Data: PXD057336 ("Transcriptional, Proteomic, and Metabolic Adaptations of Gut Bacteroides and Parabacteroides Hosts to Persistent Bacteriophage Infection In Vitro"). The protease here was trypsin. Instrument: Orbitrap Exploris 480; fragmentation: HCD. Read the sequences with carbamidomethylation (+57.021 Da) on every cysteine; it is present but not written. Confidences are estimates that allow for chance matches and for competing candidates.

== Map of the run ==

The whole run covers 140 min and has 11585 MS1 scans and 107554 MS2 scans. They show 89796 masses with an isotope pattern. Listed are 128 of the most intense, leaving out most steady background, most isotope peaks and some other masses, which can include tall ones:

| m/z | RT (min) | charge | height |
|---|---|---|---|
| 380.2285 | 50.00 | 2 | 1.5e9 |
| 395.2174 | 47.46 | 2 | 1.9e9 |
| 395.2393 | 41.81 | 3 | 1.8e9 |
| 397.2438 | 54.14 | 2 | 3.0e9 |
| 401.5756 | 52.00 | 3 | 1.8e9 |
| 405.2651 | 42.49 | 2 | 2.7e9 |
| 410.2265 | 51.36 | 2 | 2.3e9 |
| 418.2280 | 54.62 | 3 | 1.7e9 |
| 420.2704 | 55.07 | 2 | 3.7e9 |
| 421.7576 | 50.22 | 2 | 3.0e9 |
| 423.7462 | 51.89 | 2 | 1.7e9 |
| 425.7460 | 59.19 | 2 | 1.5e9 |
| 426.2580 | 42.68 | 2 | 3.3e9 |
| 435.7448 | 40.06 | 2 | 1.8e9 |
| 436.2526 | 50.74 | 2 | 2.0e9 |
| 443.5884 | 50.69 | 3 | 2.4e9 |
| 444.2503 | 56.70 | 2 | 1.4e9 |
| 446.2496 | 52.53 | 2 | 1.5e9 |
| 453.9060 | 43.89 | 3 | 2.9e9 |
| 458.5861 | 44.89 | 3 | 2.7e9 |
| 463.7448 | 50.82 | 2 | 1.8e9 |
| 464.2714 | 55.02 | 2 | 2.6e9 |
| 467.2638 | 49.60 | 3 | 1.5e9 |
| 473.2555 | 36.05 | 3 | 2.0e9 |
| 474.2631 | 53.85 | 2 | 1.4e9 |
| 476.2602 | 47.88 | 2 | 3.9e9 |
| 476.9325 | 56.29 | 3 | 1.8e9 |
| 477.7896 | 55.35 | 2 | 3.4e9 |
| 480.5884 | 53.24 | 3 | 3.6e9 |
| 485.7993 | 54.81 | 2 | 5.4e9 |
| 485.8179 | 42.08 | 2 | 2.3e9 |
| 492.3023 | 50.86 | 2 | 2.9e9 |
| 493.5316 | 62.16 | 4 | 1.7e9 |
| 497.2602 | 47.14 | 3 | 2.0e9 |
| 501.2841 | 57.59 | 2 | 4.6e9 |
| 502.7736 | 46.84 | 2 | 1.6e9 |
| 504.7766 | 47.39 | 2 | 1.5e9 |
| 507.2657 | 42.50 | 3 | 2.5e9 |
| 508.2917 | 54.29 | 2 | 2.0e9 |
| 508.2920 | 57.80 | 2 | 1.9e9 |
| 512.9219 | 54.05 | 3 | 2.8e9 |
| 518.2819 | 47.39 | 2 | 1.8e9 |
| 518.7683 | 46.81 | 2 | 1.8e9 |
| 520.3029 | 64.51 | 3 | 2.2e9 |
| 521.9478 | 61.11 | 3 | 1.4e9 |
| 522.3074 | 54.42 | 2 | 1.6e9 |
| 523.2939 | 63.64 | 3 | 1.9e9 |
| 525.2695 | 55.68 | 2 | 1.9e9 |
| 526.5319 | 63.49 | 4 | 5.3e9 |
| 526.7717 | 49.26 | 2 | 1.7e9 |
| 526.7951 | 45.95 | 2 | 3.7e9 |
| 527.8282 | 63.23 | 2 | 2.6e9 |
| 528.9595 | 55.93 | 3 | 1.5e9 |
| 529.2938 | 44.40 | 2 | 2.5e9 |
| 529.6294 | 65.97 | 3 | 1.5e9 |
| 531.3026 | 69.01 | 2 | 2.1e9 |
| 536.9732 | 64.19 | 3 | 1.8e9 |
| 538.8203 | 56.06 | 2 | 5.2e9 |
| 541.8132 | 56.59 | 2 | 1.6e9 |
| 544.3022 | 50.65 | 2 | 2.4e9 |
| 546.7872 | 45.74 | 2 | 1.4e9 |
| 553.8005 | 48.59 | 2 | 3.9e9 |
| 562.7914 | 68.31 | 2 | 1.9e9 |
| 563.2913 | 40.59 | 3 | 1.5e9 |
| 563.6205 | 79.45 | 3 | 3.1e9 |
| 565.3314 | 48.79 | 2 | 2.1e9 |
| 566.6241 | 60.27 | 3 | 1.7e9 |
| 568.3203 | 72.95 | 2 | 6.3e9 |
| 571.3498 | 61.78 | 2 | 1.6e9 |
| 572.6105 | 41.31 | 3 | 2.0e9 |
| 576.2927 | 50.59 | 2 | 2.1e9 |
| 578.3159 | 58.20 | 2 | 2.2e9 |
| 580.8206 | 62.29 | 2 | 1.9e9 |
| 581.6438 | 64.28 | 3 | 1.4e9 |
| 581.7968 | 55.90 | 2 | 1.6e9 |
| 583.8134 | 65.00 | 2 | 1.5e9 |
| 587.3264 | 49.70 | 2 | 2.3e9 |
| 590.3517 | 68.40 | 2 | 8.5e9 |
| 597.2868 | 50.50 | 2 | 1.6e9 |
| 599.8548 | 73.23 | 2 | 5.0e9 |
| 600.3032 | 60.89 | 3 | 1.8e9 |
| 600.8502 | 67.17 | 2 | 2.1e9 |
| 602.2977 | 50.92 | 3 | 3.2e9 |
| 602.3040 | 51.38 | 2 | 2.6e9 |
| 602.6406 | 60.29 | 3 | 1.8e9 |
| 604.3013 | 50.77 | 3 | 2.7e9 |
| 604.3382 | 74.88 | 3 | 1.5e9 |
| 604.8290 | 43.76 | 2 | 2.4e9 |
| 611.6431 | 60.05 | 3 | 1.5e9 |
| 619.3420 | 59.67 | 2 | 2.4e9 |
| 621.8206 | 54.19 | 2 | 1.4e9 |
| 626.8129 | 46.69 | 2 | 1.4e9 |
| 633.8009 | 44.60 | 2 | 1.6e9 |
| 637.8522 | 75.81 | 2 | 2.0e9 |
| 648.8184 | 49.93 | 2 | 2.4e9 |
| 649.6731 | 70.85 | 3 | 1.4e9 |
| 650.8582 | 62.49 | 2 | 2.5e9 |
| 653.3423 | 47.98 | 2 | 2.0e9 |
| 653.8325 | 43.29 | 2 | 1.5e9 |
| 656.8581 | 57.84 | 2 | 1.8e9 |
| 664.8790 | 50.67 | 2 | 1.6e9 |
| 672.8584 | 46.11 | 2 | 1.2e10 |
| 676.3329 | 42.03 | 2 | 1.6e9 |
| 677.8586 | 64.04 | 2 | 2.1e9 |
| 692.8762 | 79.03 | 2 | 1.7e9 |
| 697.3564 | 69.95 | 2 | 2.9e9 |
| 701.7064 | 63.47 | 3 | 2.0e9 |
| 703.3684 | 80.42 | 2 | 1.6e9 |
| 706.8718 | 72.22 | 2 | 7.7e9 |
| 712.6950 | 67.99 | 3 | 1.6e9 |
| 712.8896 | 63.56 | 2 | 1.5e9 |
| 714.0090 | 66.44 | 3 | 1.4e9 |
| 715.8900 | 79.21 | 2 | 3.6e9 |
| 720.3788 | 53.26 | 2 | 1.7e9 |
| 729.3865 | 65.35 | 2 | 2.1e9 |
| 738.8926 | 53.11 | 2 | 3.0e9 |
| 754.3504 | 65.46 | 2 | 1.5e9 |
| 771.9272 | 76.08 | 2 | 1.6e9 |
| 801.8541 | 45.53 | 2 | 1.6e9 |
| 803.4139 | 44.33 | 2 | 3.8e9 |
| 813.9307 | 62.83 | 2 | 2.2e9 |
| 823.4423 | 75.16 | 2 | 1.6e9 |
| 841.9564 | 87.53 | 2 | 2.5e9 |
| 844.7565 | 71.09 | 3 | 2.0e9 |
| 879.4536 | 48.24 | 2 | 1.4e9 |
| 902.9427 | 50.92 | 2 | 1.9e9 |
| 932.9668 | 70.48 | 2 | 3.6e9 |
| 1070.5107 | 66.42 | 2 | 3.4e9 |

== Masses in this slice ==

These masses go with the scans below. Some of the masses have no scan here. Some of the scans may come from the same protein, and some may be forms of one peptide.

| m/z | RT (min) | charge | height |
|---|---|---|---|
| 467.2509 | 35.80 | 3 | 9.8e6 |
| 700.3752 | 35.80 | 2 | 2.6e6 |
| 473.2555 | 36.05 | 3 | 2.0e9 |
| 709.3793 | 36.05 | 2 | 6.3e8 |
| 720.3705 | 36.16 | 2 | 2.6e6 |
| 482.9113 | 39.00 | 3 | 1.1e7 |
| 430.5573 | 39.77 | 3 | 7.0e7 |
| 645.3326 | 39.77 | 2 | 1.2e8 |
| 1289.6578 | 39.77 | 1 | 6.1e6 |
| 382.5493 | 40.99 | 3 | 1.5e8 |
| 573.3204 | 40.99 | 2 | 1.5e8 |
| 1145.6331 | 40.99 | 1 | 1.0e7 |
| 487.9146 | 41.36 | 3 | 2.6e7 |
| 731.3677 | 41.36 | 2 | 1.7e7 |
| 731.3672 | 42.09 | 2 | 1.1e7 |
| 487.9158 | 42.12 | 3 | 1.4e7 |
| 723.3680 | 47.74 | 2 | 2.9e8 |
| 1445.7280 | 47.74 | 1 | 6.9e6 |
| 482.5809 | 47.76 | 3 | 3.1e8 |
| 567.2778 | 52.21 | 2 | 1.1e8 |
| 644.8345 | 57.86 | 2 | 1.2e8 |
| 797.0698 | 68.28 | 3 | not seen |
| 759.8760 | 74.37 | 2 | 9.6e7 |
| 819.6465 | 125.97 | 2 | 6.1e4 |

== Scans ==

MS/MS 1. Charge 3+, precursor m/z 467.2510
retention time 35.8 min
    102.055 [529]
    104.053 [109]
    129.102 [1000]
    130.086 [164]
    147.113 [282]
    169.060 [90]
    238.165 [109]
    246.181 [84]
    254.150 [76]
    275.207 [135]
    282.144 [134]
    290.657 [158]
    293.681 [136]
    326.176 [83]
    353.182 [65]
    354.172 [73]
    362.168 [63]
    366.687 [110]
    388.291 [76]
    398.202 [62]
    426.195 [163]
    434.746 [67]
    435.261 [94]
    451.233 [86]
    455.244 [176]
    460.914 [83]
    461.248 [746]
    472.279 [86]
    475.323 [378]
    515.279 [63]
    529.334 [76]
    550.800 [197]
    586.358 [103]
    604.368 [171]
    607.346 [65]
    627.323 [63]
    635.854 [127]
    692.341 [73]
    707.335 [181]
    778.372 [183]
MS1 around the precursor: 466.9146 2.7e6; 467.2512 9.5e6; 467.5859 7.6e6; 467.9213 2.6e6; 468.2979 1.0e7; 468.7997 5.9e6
Peaks accounted for:
y1: 147.11
y2: 275.21
y3: 388.29
y4: 475.32
y4++: 238.17
y5: 604.37
y8++: 451.23
y9++: 515.28
y10++: 550.80
y11++: 607.35
y12++: 635.85
b12++: 627.32
y1-H2O: 129.10
y1-NH3: 130.09
y5-H2O: 586.36
y5-H2O++: 293.68
b2-H2O: 169.06
b3-H2O: 282.14
b4-H2O: 353.18
b7-H2O: 707.34
b7-H2O++: 354.17
b8-H2O: 778.37
a1: 102.06
precursor-H2O+++: 461.25
internal AKD(-18.01)E: 426.20
ID: EGLAKD(-18.01)EAESLKK
Conf.: 60%
Also possible: EGLAKDE(-18.01)AESLKK (confidence 30%)

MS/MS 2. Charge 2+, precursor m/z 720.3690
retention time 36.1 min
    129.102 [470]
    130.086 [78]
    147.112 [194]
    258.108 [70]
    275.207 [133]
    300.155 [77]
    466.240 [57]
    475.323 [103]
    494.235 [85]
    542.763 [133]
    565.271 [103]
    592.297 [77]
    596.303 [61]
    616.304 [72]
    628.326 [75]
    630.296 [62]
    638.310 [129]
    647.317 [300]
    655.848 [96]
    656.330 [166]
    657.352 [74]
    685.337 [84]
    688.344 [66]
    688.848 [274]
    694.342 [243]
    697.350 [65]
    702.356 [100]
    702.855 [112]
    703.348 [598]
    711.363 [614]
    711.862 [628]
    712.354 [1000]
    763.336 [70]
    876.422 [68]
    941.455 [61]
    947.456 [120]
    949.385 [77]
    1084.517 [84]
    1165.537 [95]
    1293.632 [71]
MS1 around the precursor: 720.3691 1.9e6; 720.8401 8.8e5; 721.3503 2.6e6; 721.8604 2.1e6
Peaks accounted for:
y1: 147.11
y2: 275.21
y4: 475.32
y8: 941.46
y12++: 655.85
b3: 300.16
b11: 1165.54
b12: 1293.63
b12++: 647.32
y1-H2O: 129.10
y1-NH3: 130.09
b12-H2O++: 638.31
precursor-H2O++: 711.36
precursor-NH3++: 711.86
ID: EGLAKDEAESLKK plus a sodium ion in place of a proton (+21.982 Da), site not determined
Conf.: 90%

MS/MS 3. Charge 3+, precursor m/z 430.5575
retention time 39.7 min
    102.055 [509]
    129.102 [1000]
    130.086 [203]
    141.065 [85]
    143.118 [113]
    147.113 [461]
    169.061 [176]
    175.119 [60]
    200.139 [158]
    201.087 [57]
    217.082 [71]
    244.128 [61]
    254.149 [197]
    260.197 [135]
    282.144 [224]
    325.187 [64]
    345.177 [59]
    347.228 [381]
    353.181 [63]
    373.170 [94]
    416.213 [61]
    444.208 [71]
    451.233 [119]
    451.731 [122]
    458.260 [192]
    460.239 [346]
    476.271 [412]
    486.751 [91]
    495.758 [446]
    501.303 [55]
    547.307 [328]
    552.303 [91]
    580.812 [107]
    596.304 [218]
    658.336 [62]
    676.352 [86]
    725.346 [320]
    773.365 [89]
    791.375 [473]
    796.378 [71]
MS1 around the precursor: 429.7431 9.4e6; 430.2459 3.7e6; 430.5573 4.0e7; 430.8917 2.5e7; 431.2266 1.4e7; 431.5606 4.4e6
Relative to scan 2, this peptide measures about 150.07 Da lighter. Shared peaks include that scan's y1. Shifted by that mass, divided by the ion's charge: that scan's y8 to 791.38 (y7 here), y12++ to 580.81 (y11++ here).
Peaks accounted for:
y1: 147.11
y2: 260.20
y3: 347.23
y4: 476.27
y5: 547.31
y6: 676.35
y7: 791.38
y8++: 460.24
y9++: 495.76
y10++: 552.30
y11++: 580.81
y1-H2O: 129.10
y1-NH3: 130.09
y4-H2O: 458.26
y6-H2O: 658.34
y7-H2O: 773.37
y8-H2O++: 451.23
y8-NH3++: 451.73
y9-H2O++: 486.75
b2-H2O: 169.06
b3-H2O: 282.14
b4-H2O: 353.18
b6-H2O: 596.30
b7-H2O: 725.35
b8-H2O: 796.38
a1: 102.06
internal AK: 200.14
internal EA: 201.09
internal ES: 217.08
internal KD: 244.13
internal KDE: 373.17
internal AKDE: 444.21
ID: EGLAKDEAESLK
Conf.: 99%

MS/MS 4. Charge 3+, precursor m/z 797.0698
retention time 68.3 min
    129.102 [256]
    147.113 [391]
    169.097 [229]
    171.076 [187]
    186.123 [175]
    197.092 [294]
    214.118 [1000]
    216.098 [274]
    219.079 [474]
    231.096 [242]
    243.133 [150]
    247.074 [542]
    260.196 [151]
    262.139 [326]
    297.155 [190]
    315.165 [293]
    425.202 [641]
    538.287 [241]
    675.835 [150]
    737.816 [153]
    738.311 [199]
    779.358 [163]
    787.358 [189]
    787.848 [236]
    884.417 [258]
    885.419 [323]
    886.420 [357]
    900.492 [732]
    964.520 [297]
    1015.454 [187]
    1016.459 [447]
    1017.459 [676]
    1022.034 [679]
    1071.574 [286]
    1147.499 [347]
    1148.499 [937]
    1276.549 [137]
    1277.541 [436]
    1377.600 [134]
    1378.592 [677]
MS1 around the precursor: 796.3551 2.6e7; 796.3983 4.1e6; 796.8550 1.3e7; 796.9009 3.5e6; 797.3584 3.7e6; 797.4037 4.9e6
Peaks accounted for:
y1: 147.11
y2: 260.20
y17++: 900.49
y19++: 964.52
y20++: 1022.03
y21++: 1071.57
b2: 247.07
y1-H2O: 129.10
a2: 219.08
internal KEG-H2O: 297.16
internal KEG: 315.17
ID: DMVDGAPSVVKEGLAKDEAESLK as its M+1 isotope
Conf.: 90%

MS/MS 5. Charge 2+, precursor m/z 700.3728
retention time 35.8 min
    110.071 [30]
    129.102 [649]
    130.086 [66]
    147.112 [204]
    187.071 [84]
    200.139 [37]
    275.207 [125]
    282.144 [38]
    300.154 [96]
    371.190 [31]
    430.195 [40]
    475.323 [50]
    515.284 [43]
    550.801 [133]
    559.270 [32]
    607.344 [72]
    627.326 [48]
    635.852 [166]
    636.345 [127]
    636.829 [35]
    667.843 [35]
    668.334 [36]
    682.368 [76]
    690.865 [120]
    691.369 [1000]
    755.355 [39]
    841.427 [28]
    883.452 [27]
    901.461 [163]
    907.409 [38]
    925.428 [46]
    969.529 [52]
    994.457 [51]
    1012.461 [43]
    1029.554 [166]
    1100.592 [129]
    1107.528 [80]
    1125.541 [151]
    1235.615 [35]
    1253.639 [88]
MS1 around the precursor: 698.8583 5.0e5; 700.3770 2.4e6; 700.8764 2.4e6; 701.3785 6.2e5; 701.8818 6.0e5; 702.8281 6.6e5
Peaks accounted for:
y1: 147.11
y2: 275.21
y4: 475.32
y8: 901.46
y9: 1029.55
y9++: 515.28
y10: 1100.59
y10++: 550.80
y11++: 607.34
y12++: 635.85
b2: 187.07
b3: 300.15
b4: 371.19
b9: 925.43
b10: 1012.46
b11: 1125.54
b12: 1253.64
b12++: 627.33
y1-H2O: 129.10
y1-NH3: 130.09
y8-H2O: 883.45
b3-H2O: 282.14
b9-H2O: 907.41
b11-H2O: 1107.53
b12-H2O: 1235.62
precursor-H2O++: 691.37
internal AK: 200.14
ID: EGLAKD(-18.01)EAESLKK
Conf.: 35%
Also possible: EGLAKDE(-18.01)AESLKK (confidence 25%); EGLAKDEAE(-18.01)SLKK (confidence 25%)

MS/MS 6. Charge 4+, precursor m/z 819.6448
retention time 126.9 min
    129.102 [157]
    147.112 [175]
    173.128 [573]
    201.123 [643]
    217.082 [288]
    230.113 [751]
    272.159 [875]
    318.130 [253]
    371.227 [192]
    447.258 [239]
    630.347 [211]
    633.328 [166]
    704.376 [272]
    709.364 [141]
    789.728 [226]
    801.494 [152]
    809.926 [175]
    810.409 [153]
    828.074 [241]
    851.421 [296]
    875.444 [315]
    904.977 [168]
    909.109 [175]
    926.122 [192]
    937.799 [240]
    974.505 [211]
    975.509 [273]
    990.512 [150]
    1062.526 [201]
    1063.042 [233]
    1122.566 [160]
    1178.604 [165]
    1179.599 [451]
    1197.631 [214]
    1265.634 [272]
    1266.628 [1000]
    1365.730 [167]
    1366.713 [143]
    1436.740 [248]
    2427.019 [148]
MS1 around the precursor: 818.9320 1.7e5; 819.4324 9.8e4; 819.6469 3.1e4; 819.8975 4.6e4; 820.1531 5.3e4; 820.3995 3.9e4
Peaks accounted for: none
ID: none found
A peptide near this m/z would explain some peaks: TVAVSGFGNVAWGAATK, 2+, precursor 818.43. Ions: y1 147.11, b2 201.12, b3 272.16, b4 371.23, y5 447.26, y7 704.38, y10 974.51, y13 1265.63

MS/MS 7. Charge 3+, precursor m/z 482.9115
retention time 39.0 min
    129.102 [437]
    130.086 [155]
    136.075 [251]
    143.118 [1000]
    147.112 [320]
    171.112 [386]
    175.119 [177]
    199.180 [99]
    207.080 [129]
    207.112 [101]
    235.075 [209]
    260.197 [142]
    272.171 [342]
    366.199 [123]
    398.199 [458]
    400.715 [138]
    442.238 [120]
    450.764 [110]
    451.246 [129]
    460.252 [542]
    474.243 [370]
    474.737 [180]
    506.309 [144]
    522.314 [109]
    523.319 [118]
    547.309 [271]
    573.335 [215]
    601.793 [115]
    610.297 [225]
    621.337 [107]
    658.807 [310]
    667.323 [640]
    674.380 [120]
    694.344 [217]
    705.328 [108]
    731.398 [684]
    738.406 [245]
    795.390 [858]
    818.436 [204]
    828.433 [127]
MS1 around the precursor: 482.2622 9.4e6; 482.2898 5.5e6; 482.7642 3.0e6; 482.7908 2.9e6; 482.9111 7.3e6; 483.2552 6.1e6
Peaks accounted for:
y1: 147.11
y1-H2O: 129.10
y1-NH3: 130.09
ID: GWIERFWNNPK
Conf.: 60%
Another precursor seems to contribute: M(+15.99)SGTIGVER, 2+, precursor 483.24. Ions: y1 175.12, b2 235.08, y4 460.25, y5 573.34, y6 674.38, y8 818.44

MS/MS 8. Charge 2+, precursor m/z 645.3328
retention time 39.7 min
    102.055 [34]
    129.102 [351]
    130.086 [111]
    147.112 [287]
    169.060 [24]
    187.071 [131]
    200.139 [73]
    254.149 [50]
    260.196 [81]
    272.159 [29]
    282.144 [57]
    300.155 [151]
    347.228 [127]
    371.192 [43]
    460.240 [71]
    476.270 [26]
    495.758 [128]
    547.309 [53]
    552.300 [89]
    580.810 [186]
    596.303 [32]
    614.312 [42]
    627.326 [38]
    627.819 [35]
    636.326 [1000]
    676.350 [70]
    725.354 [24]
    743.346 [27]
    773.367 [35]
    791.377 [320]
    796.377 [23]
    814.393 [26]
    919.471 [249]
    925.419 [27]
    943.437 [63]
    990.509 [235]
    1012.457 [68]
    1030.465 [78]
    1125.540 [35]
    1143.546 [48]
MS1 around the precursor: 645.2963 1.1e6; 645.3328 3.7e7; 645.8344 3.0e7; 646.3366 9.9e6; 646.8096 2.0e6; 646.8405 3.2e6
Same neutral mass as scan 3, in a different charge state and at about the same time. Shared peaks include that scan's y4, y5, y6, y7, y8++, y9++, y10++ and y11++.
Peaks accounted for:
y1: 147.11
y2: 260.20
y3: 347.23
y4: 476.27
y5: 547.31
y6: 676.35
y7: 791.38
y8: 919.47
y8++: 460.24
y9: 990.51
y9++: 495.76
y10++: 552.30
y11++: 580.81
b2: 187.07
b3: 300.16
b4: 371.19
b6: 614.31
b8: 814.39
b9: 943.44
b10: 1030.47
b11: 1143.55
y1-H2O: 129.10
y1-NH3: 130.09
y7-H2O: 773.37
b2-H2O: 169.06
b3-H2O: 282.14
b6-H2O: 596.30
b8-H2O: 796.38
b9-H2O: 925.42
b10-H2O: 1012.46
b11-H2O: 1125.54
a1: 102.06
a3: 272.16
precursor-H2O++: 636.33
internal AK: 200.14
ID: EGLAKDEAESLK
Conf.: 99%

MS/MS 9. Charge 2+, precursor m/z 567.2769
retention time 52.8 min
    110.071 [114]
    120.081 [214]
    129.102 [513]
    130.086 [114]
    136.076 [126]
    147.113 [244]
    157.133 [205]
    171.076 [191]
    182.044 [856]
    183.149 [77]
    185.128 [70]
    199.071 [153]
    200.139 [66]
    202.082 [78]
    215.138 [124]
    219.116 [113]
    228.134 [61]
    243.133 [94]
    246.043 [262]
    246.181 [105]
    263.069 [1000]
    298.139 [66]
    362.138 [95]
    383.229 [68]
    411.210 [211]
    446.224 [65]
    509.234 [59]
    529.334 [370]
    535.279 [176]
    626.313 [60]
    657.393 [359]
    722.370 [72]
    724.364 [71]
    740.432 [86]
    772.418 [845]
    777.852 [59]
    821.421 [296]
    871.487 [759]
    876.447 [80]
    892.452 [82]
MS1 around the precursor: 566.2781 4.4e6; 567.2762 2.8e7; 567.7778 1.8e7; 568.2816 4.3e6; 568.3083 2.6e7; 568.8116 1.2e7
Peaks accounted for:
y1: 147.11
y2: 246.18
y5: 529.33
y7: 657.39
y8: 772.42
y9: 871.49
b2: 263.07
b3: 362.14
y1-H2O: 129.10
y1-NH3: 130.09
b2-CH4SO: 199.07
b3-CH4SO: 298.14
precursor-CH4SO++: 535.28
internal PSVV: 383.23
ID: DM(+15.99)VDGAPSVVK
Conf.: 99%

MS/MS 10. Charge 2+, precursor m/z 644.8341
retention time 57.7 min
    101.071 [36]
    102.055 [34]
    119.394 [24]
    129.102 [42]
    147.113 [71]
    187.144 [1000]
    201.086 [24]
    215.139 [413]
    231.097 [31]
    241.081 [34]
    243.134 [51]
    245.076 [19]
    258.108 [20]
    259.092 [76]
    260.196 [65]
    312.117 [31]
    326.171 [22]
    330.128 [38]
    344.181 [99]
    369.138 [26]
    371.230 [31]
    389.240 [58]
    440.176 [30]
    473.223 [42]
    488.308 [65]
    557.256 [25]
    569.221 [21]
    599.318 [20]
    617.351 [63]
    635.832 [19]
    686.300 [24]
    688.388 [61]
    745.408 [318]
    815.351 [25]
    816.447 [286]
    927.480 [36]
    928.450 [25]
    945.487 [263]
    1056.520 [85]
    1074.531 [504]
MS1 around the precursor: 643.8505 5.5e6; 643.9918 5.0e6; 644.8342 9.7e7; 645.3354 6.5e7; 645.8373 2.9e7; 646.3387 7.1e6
Peaks accounted for:
y1: 147.11
y2: 260.20
y3: 389.24
y4: 488.31
y5: 617.35
y6: 688.39
y7: 745.41
y8: 816.45
y9: 945.49
y10: 1074.53
b2: 215.14
b3: 344.18
b4: 473.22
y1-H2O: 129.10
y3-H2O: 371.23
y9-H2O: 927.48
y10-H2O: 1056.52
b3-H2O: 326.17
a2: 187.14
precursor-H2O++: 635.83
internal EA: 201.09
internal EE-CO: 231.10
internal EE-H2O: 241.08
internal LE: 243.13
internal EAG: 258.11
internal EE: 259.09
internal EEA-H2O: 312.12
internal EEA: 330.13
Imm-E: 102.06
ID: TLEEAGAEVELK
Conf.: 99%

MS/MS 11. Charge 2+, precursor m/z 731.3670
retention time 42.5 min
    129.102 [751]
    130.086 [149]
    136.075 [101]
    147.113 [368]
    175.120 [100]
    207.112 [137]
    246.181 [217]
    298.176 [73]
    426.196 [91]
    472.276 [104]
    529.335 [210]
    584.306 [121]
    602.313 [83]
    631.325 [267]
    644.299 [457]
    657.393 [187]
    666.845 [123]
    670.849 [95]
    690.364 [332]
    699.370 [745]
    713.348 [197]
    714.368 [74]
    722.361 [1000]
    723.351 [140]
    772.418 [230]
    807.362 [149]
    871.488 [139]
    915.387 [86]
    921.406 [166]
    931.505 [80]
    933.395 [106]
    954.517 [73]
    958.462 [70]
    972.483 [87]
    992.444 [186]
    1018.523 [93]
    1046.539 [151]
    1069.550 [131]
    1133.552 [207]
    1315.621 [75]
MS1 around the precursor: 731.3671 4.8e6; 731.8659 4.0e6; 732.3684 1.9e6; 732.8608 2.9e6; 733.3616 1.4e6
Relative to scan 9, the neutral mass is about 328.18 Da heavier. Shared peaks include that scan's y1, y2, y5, y7, y8 and y9.
Peaks accounted for:
y1: 147.11
y2: 246.18
y5: 529.34
y7: 657.39
y8: 772.42
y9: 871.49
y10: 1018.52
y11: 1133.55
y12++: 631.33
y13++: 666.85
b9: 933.40
b13: 1315.62
y1-H2O: 129.10
y1-NH3: 130.09
y11-CH4SO: 1069.55
b4-H2O: 426.20
b9-H2O: 915.39
precursor-CH4SO++: 699.37
precursor-H2O++: 722.36
ID: EAKDM(+15.99)VDGAPSVVK
Conf.: 99%
Another precursor seems to contribute: AYSM(+15.99)ANYPAEGDR, 2+, precursor 730.81. Ions: y1 175.12, y6 644.30, y7 807.36, y8 921.41, y9 992.44

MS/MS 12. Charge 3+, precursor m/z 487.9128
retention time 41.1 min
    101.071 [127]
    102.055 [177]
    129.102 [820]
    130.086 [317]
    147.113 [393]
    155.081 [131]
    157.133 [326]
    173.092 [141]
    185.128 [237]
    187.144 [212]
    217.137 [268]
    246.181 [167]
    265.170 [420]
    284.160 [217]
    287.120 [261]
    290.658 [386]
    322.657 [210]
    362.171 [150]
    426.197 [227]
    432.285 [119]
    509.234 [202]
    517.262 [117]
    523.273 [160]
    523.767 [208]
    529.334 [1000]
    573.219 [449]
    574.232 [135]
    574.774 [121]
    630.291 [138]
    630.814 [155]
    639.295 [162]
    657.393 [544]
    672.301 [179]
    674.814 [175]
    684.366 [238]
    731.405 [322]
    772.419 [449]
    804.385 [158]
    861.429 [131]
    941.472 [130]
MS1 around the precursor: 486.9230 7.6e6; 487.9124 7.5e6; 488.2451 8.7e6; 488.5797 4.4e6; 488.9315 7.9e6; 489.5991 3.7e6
Same neutral mass as scan 11, in a different charge state. Shared peaks include scan 11's y1, y2, y5, y7 and y8.
Peaks accounted for:
y1: 147.11
y2: 246.18
y4: 432.29
y5: 529.33
y5++: 265.17
y7: 657.39
y8: 772.42
y1-H2O: 129.10
y1-NH3: 130.09
b4-H2O: 426.20
b5-H2O++: 287.12
b6-H2O: 672.30
a1: 102.06
a2: 173.09
internal PSV: 284.16
ID: EAKDM(+15.99)VDGAPSVVK
Conf.: 90%

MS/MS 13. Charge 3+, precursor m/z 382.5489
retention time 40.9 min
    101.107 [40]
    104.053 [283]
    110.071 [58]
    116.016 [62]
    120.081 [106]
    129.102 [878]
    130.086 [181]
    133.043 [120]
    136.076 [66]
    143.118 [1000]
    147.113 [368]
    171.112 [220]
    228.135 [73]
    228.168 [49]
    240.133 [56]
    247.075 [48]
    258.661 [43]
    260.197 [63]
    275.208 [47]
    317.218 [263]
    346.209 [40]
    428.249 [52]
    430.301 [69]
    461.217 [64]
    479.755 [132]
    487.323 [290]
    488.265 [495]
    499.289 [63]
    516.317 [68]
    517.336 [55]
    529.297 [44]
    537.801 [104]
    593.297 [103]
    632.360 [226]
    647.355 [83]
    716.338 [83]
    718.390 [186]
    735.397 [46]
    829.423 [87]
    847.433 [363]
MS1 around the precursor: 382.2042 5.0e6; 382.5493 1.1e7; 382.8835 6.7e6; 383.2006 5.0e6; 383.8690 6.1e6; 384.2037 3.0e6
Peaks accounted for:
y1: 147.11
y2: 260.20
y3: 317.22
y4: 430.30
y5: 487.32
y6: 647.36
y7: 718.39
y8: 847.43
y9++: 488.27
y10++: 537.80
b2: 171.11
b4: 428.25
b5: 499.29
b7: 716.34
b8: 829.42
y1-H2O: 129.10
y1-NH3: 130.09
y9-NH3++: 479.76
a2: 143.12
internal GLG: 228.14
internal VK: 228.17
Imm-K: 101.11
Imm-C(cam): 133.04
ID: AVKEACGLGLK
Conf.: 99%

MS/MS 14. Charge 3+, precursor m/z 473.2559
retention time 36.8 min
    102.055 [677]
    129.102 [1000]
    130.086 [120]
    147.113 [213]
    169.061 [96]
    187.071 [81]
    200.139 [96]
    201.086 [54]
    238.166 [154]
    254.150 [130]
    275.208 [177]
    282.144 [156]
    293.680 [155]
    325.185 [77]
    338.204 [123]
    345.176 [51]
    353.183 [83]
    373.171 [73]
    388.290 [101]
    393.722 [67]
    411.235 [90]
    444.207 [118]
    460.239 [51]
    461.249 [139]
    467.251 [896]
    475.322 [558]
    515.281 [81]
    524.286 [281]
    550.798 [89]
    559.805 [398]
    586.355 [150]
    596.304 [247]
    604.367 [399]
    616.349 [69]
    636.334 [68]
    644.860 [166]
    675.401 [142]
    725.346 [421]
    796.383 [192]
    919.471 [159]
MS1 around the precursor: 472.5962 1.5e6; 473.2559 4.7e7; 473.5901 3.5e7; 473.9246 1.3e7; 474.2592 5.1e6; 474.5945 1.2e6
Compared with scan 2, the neutral mass is about 21.98 Da lighter. The peaks in common include scan 2's y1, y2 and y4. Shifted by that mass, divided by the ion's charge: scan 2's y8 to 919.47, y12++ to 644.86.
Peaks accounted for:
y1: 147.11
y2: 275.21
y3: 388.29
y4: 475.32
y4++: 238.17
y5: 604.37
y6: 675.40
y6++: 338.20
y8: 919.47
y8++: 460.24
y9++: 524.29
y10++: 559.81
y11++: 616.35
y11+++: 411.24
y12++: 644.86
b2: 187.07
y1-H2O: 129.10
y1-NH3: 130.09
y5-H2O: 586.36
y5-H2O++: 293.68
y7-H2O++: 393.72
y9-H2O++: 515.28
y10-H2O++: 550.80
b2-H2O: 169.06
b3-H2O: 282.14
b4-H2O: 353.18
b6-H2O: 596.30
b7-H2O: 725.35
b8-H2O: 796.38
a1: 102.06
precursor-H2O+++: 467.25
internal AK: 200.14
internal EA: 201.09
internal KDE: 373.17
internal AKDE: 444.21
ID: EGLAKDEAESLKK
Conf.: 99%

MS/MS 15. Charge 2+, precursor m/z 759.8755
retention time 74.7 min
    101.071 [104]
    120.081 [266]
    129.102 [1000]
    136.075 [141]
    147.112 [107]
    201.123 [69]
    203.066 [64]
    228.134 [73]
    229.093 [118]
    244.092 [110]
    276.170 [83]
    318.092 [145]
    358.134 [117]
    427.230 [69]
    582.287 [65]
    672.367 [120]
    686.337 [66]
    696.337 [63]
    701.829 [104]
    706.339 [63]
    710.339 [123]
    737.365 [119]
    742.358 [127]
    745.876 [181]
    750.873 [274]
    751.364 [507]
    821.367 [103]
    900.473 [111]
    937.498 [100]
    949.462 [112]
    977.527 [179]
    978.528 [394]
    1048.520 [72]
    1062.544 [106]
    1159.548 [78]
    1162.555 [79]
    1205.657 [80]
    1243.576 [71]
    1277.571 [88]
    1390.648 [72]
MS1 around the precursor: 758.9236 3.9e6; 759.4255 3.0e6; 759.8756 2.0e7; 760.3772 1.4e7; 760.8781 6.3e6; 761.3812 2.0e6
Peaks accounted for:
y1: 147.11
y9: 1162.56
b6: 706.34
b10: 1243.58
y1-H2O: 129.10
precursor-H2O++: 750.87
precursor-NH3++: 751.36
Imm-Q: 101.07
Imm-F: 120.08
Imm-Y: 136.08
ID: DKIFDSYFQVEK
Conf.: 70%
Also possible: KFQTDYPELYSK (confidence 5%)

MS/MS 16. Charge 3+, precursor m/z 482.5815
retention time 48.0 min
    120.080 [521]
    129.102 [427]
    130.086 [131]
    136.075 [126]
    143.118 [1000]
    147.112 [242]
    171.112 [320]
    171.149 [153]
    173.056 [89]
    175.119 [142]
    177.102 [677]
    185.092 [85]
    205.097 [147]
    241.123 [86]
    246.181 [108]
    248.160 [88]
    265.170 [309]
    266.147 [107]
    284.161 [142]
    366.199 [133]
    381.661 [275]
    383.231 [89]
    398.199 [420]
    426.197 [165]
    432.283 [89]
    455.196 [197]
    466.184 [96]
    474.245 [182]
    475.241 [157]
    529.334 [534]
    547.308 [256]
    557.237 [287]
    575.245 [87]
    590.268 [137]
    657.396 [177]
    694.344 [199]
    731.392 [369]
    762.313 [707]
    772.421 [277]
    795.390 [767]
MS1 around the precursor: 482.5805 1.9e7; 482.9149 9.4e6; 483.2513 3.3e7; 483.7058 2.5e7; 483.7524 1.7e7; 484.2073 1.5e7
Compared with scan 12, the neutral mass is about 15.99 Da lighter. Shared peaks include that scan's y1, y2, y4, y5, y5++, y7 and y8.
Peaks accounted for:
y1: 147.11
y2: 246.18
y4: 432.28
y5: 529.33
y5++: 265.17
y7: 657.40
y8: 772.42
b5: 575.25
y1-H2O: 129.10
y1-NH3: 130.09
b4-H2O: 426.20
b5-H2O: 557.24
internal PSV-H2O: 266.15
internal PSV: 284.16
internal PSVV: 383.23
ID: EAKDMVDGAPSVVK
Conf.: 99%

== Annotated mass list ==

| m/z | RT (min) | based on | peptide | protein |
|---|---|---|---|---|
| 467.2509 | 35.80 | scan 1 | EGLAKD(-18.01)EAESLKK (site uncertain) | rplL |
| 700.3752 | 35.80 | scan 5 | EGLAKD(-18.01)EAESLKK (site uncertain) | rplL |
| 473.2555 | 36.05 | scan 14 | EGLAKDEAESLKK | rplL |
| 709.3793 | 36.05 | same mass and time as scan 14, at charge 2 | EGLAKDEAESLKK | rplL |
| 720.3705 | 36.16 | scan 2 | EGLAKDEAESLKK and a sodium ion in place of a proton (+21.982 Da), position not fixed by the fragments | rplL |
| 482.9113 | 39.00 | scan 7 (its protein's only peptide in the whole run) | GWIERFWNNPK (uncertain) | SGNH/GDSL hydrolase family protein (A0A414LGR6), if the peptide is right (rests on one peptide) |
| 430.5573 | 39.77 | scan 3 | EGLAKDEAESLK | rplL |
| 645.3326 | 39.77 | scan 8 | EGLAKDEAESLK | rplL |
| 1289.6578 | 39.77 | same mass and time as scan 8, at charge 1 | EGLAKDEAESLK | rplL |
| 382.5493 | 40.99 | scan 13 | AVKEACGLGLK | rplL |
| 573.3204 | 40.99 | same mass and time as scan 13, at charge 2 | AVKEACGLGLK | rplL |
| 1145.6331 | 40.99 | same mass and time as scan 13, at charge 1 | AVKEACGLGLK | rplL |
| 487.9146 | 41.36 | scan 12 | EAKDM(+15.99)VDGAPSVVK | rplL |
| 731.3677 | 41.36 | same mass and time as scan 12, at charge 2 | EAKDM(+15.99)VDGAPSVVK | rplL |
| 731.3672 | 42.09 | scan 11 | EAKDM(+15.99)VDGAPSVVK | rplL |
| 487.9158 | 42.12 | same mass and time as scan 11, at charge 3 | EAKDM(+15.99)VDGAPSVVK | rplL |
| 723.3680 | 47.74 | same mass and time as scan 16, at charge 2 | EAKDMVDGAPSVVK | rplL |
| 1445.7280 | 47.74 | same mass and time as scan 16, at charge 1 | EAKDMVDGAPSVVK | rplL |
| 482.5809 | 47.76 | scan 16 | EAKDMVDGAPSVVK | rplL |
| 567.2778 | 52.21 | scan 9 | DM(+15.99)VDGAPSVVK | rplL |
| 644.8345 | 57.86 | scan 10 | TLEEAGAEVELK | rplL |
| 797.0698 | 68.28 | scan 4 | DMVDGAPSVVKEGLAKDEAESLK as its M+1 isotope | rplL |
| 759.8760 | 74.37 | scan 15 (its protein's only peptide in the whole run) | DKIFDSYFQVEK (uncertain) | histidine kinase (Q8A358), if the peptide is right (rests on one peptide) |
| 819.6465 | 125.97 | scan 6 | no label | - |

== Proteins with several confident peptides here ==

- Scans 1, 2, 3, 4, 5, 8, 9, 10, 11, 12, 13, 14 and 16: 7 peptides of Large ribosomal subunit protein bL12 (rplL, Q8A468, Bacteroides thetaiotaomicron). These scans cover residues 75-124 of its 124 residues.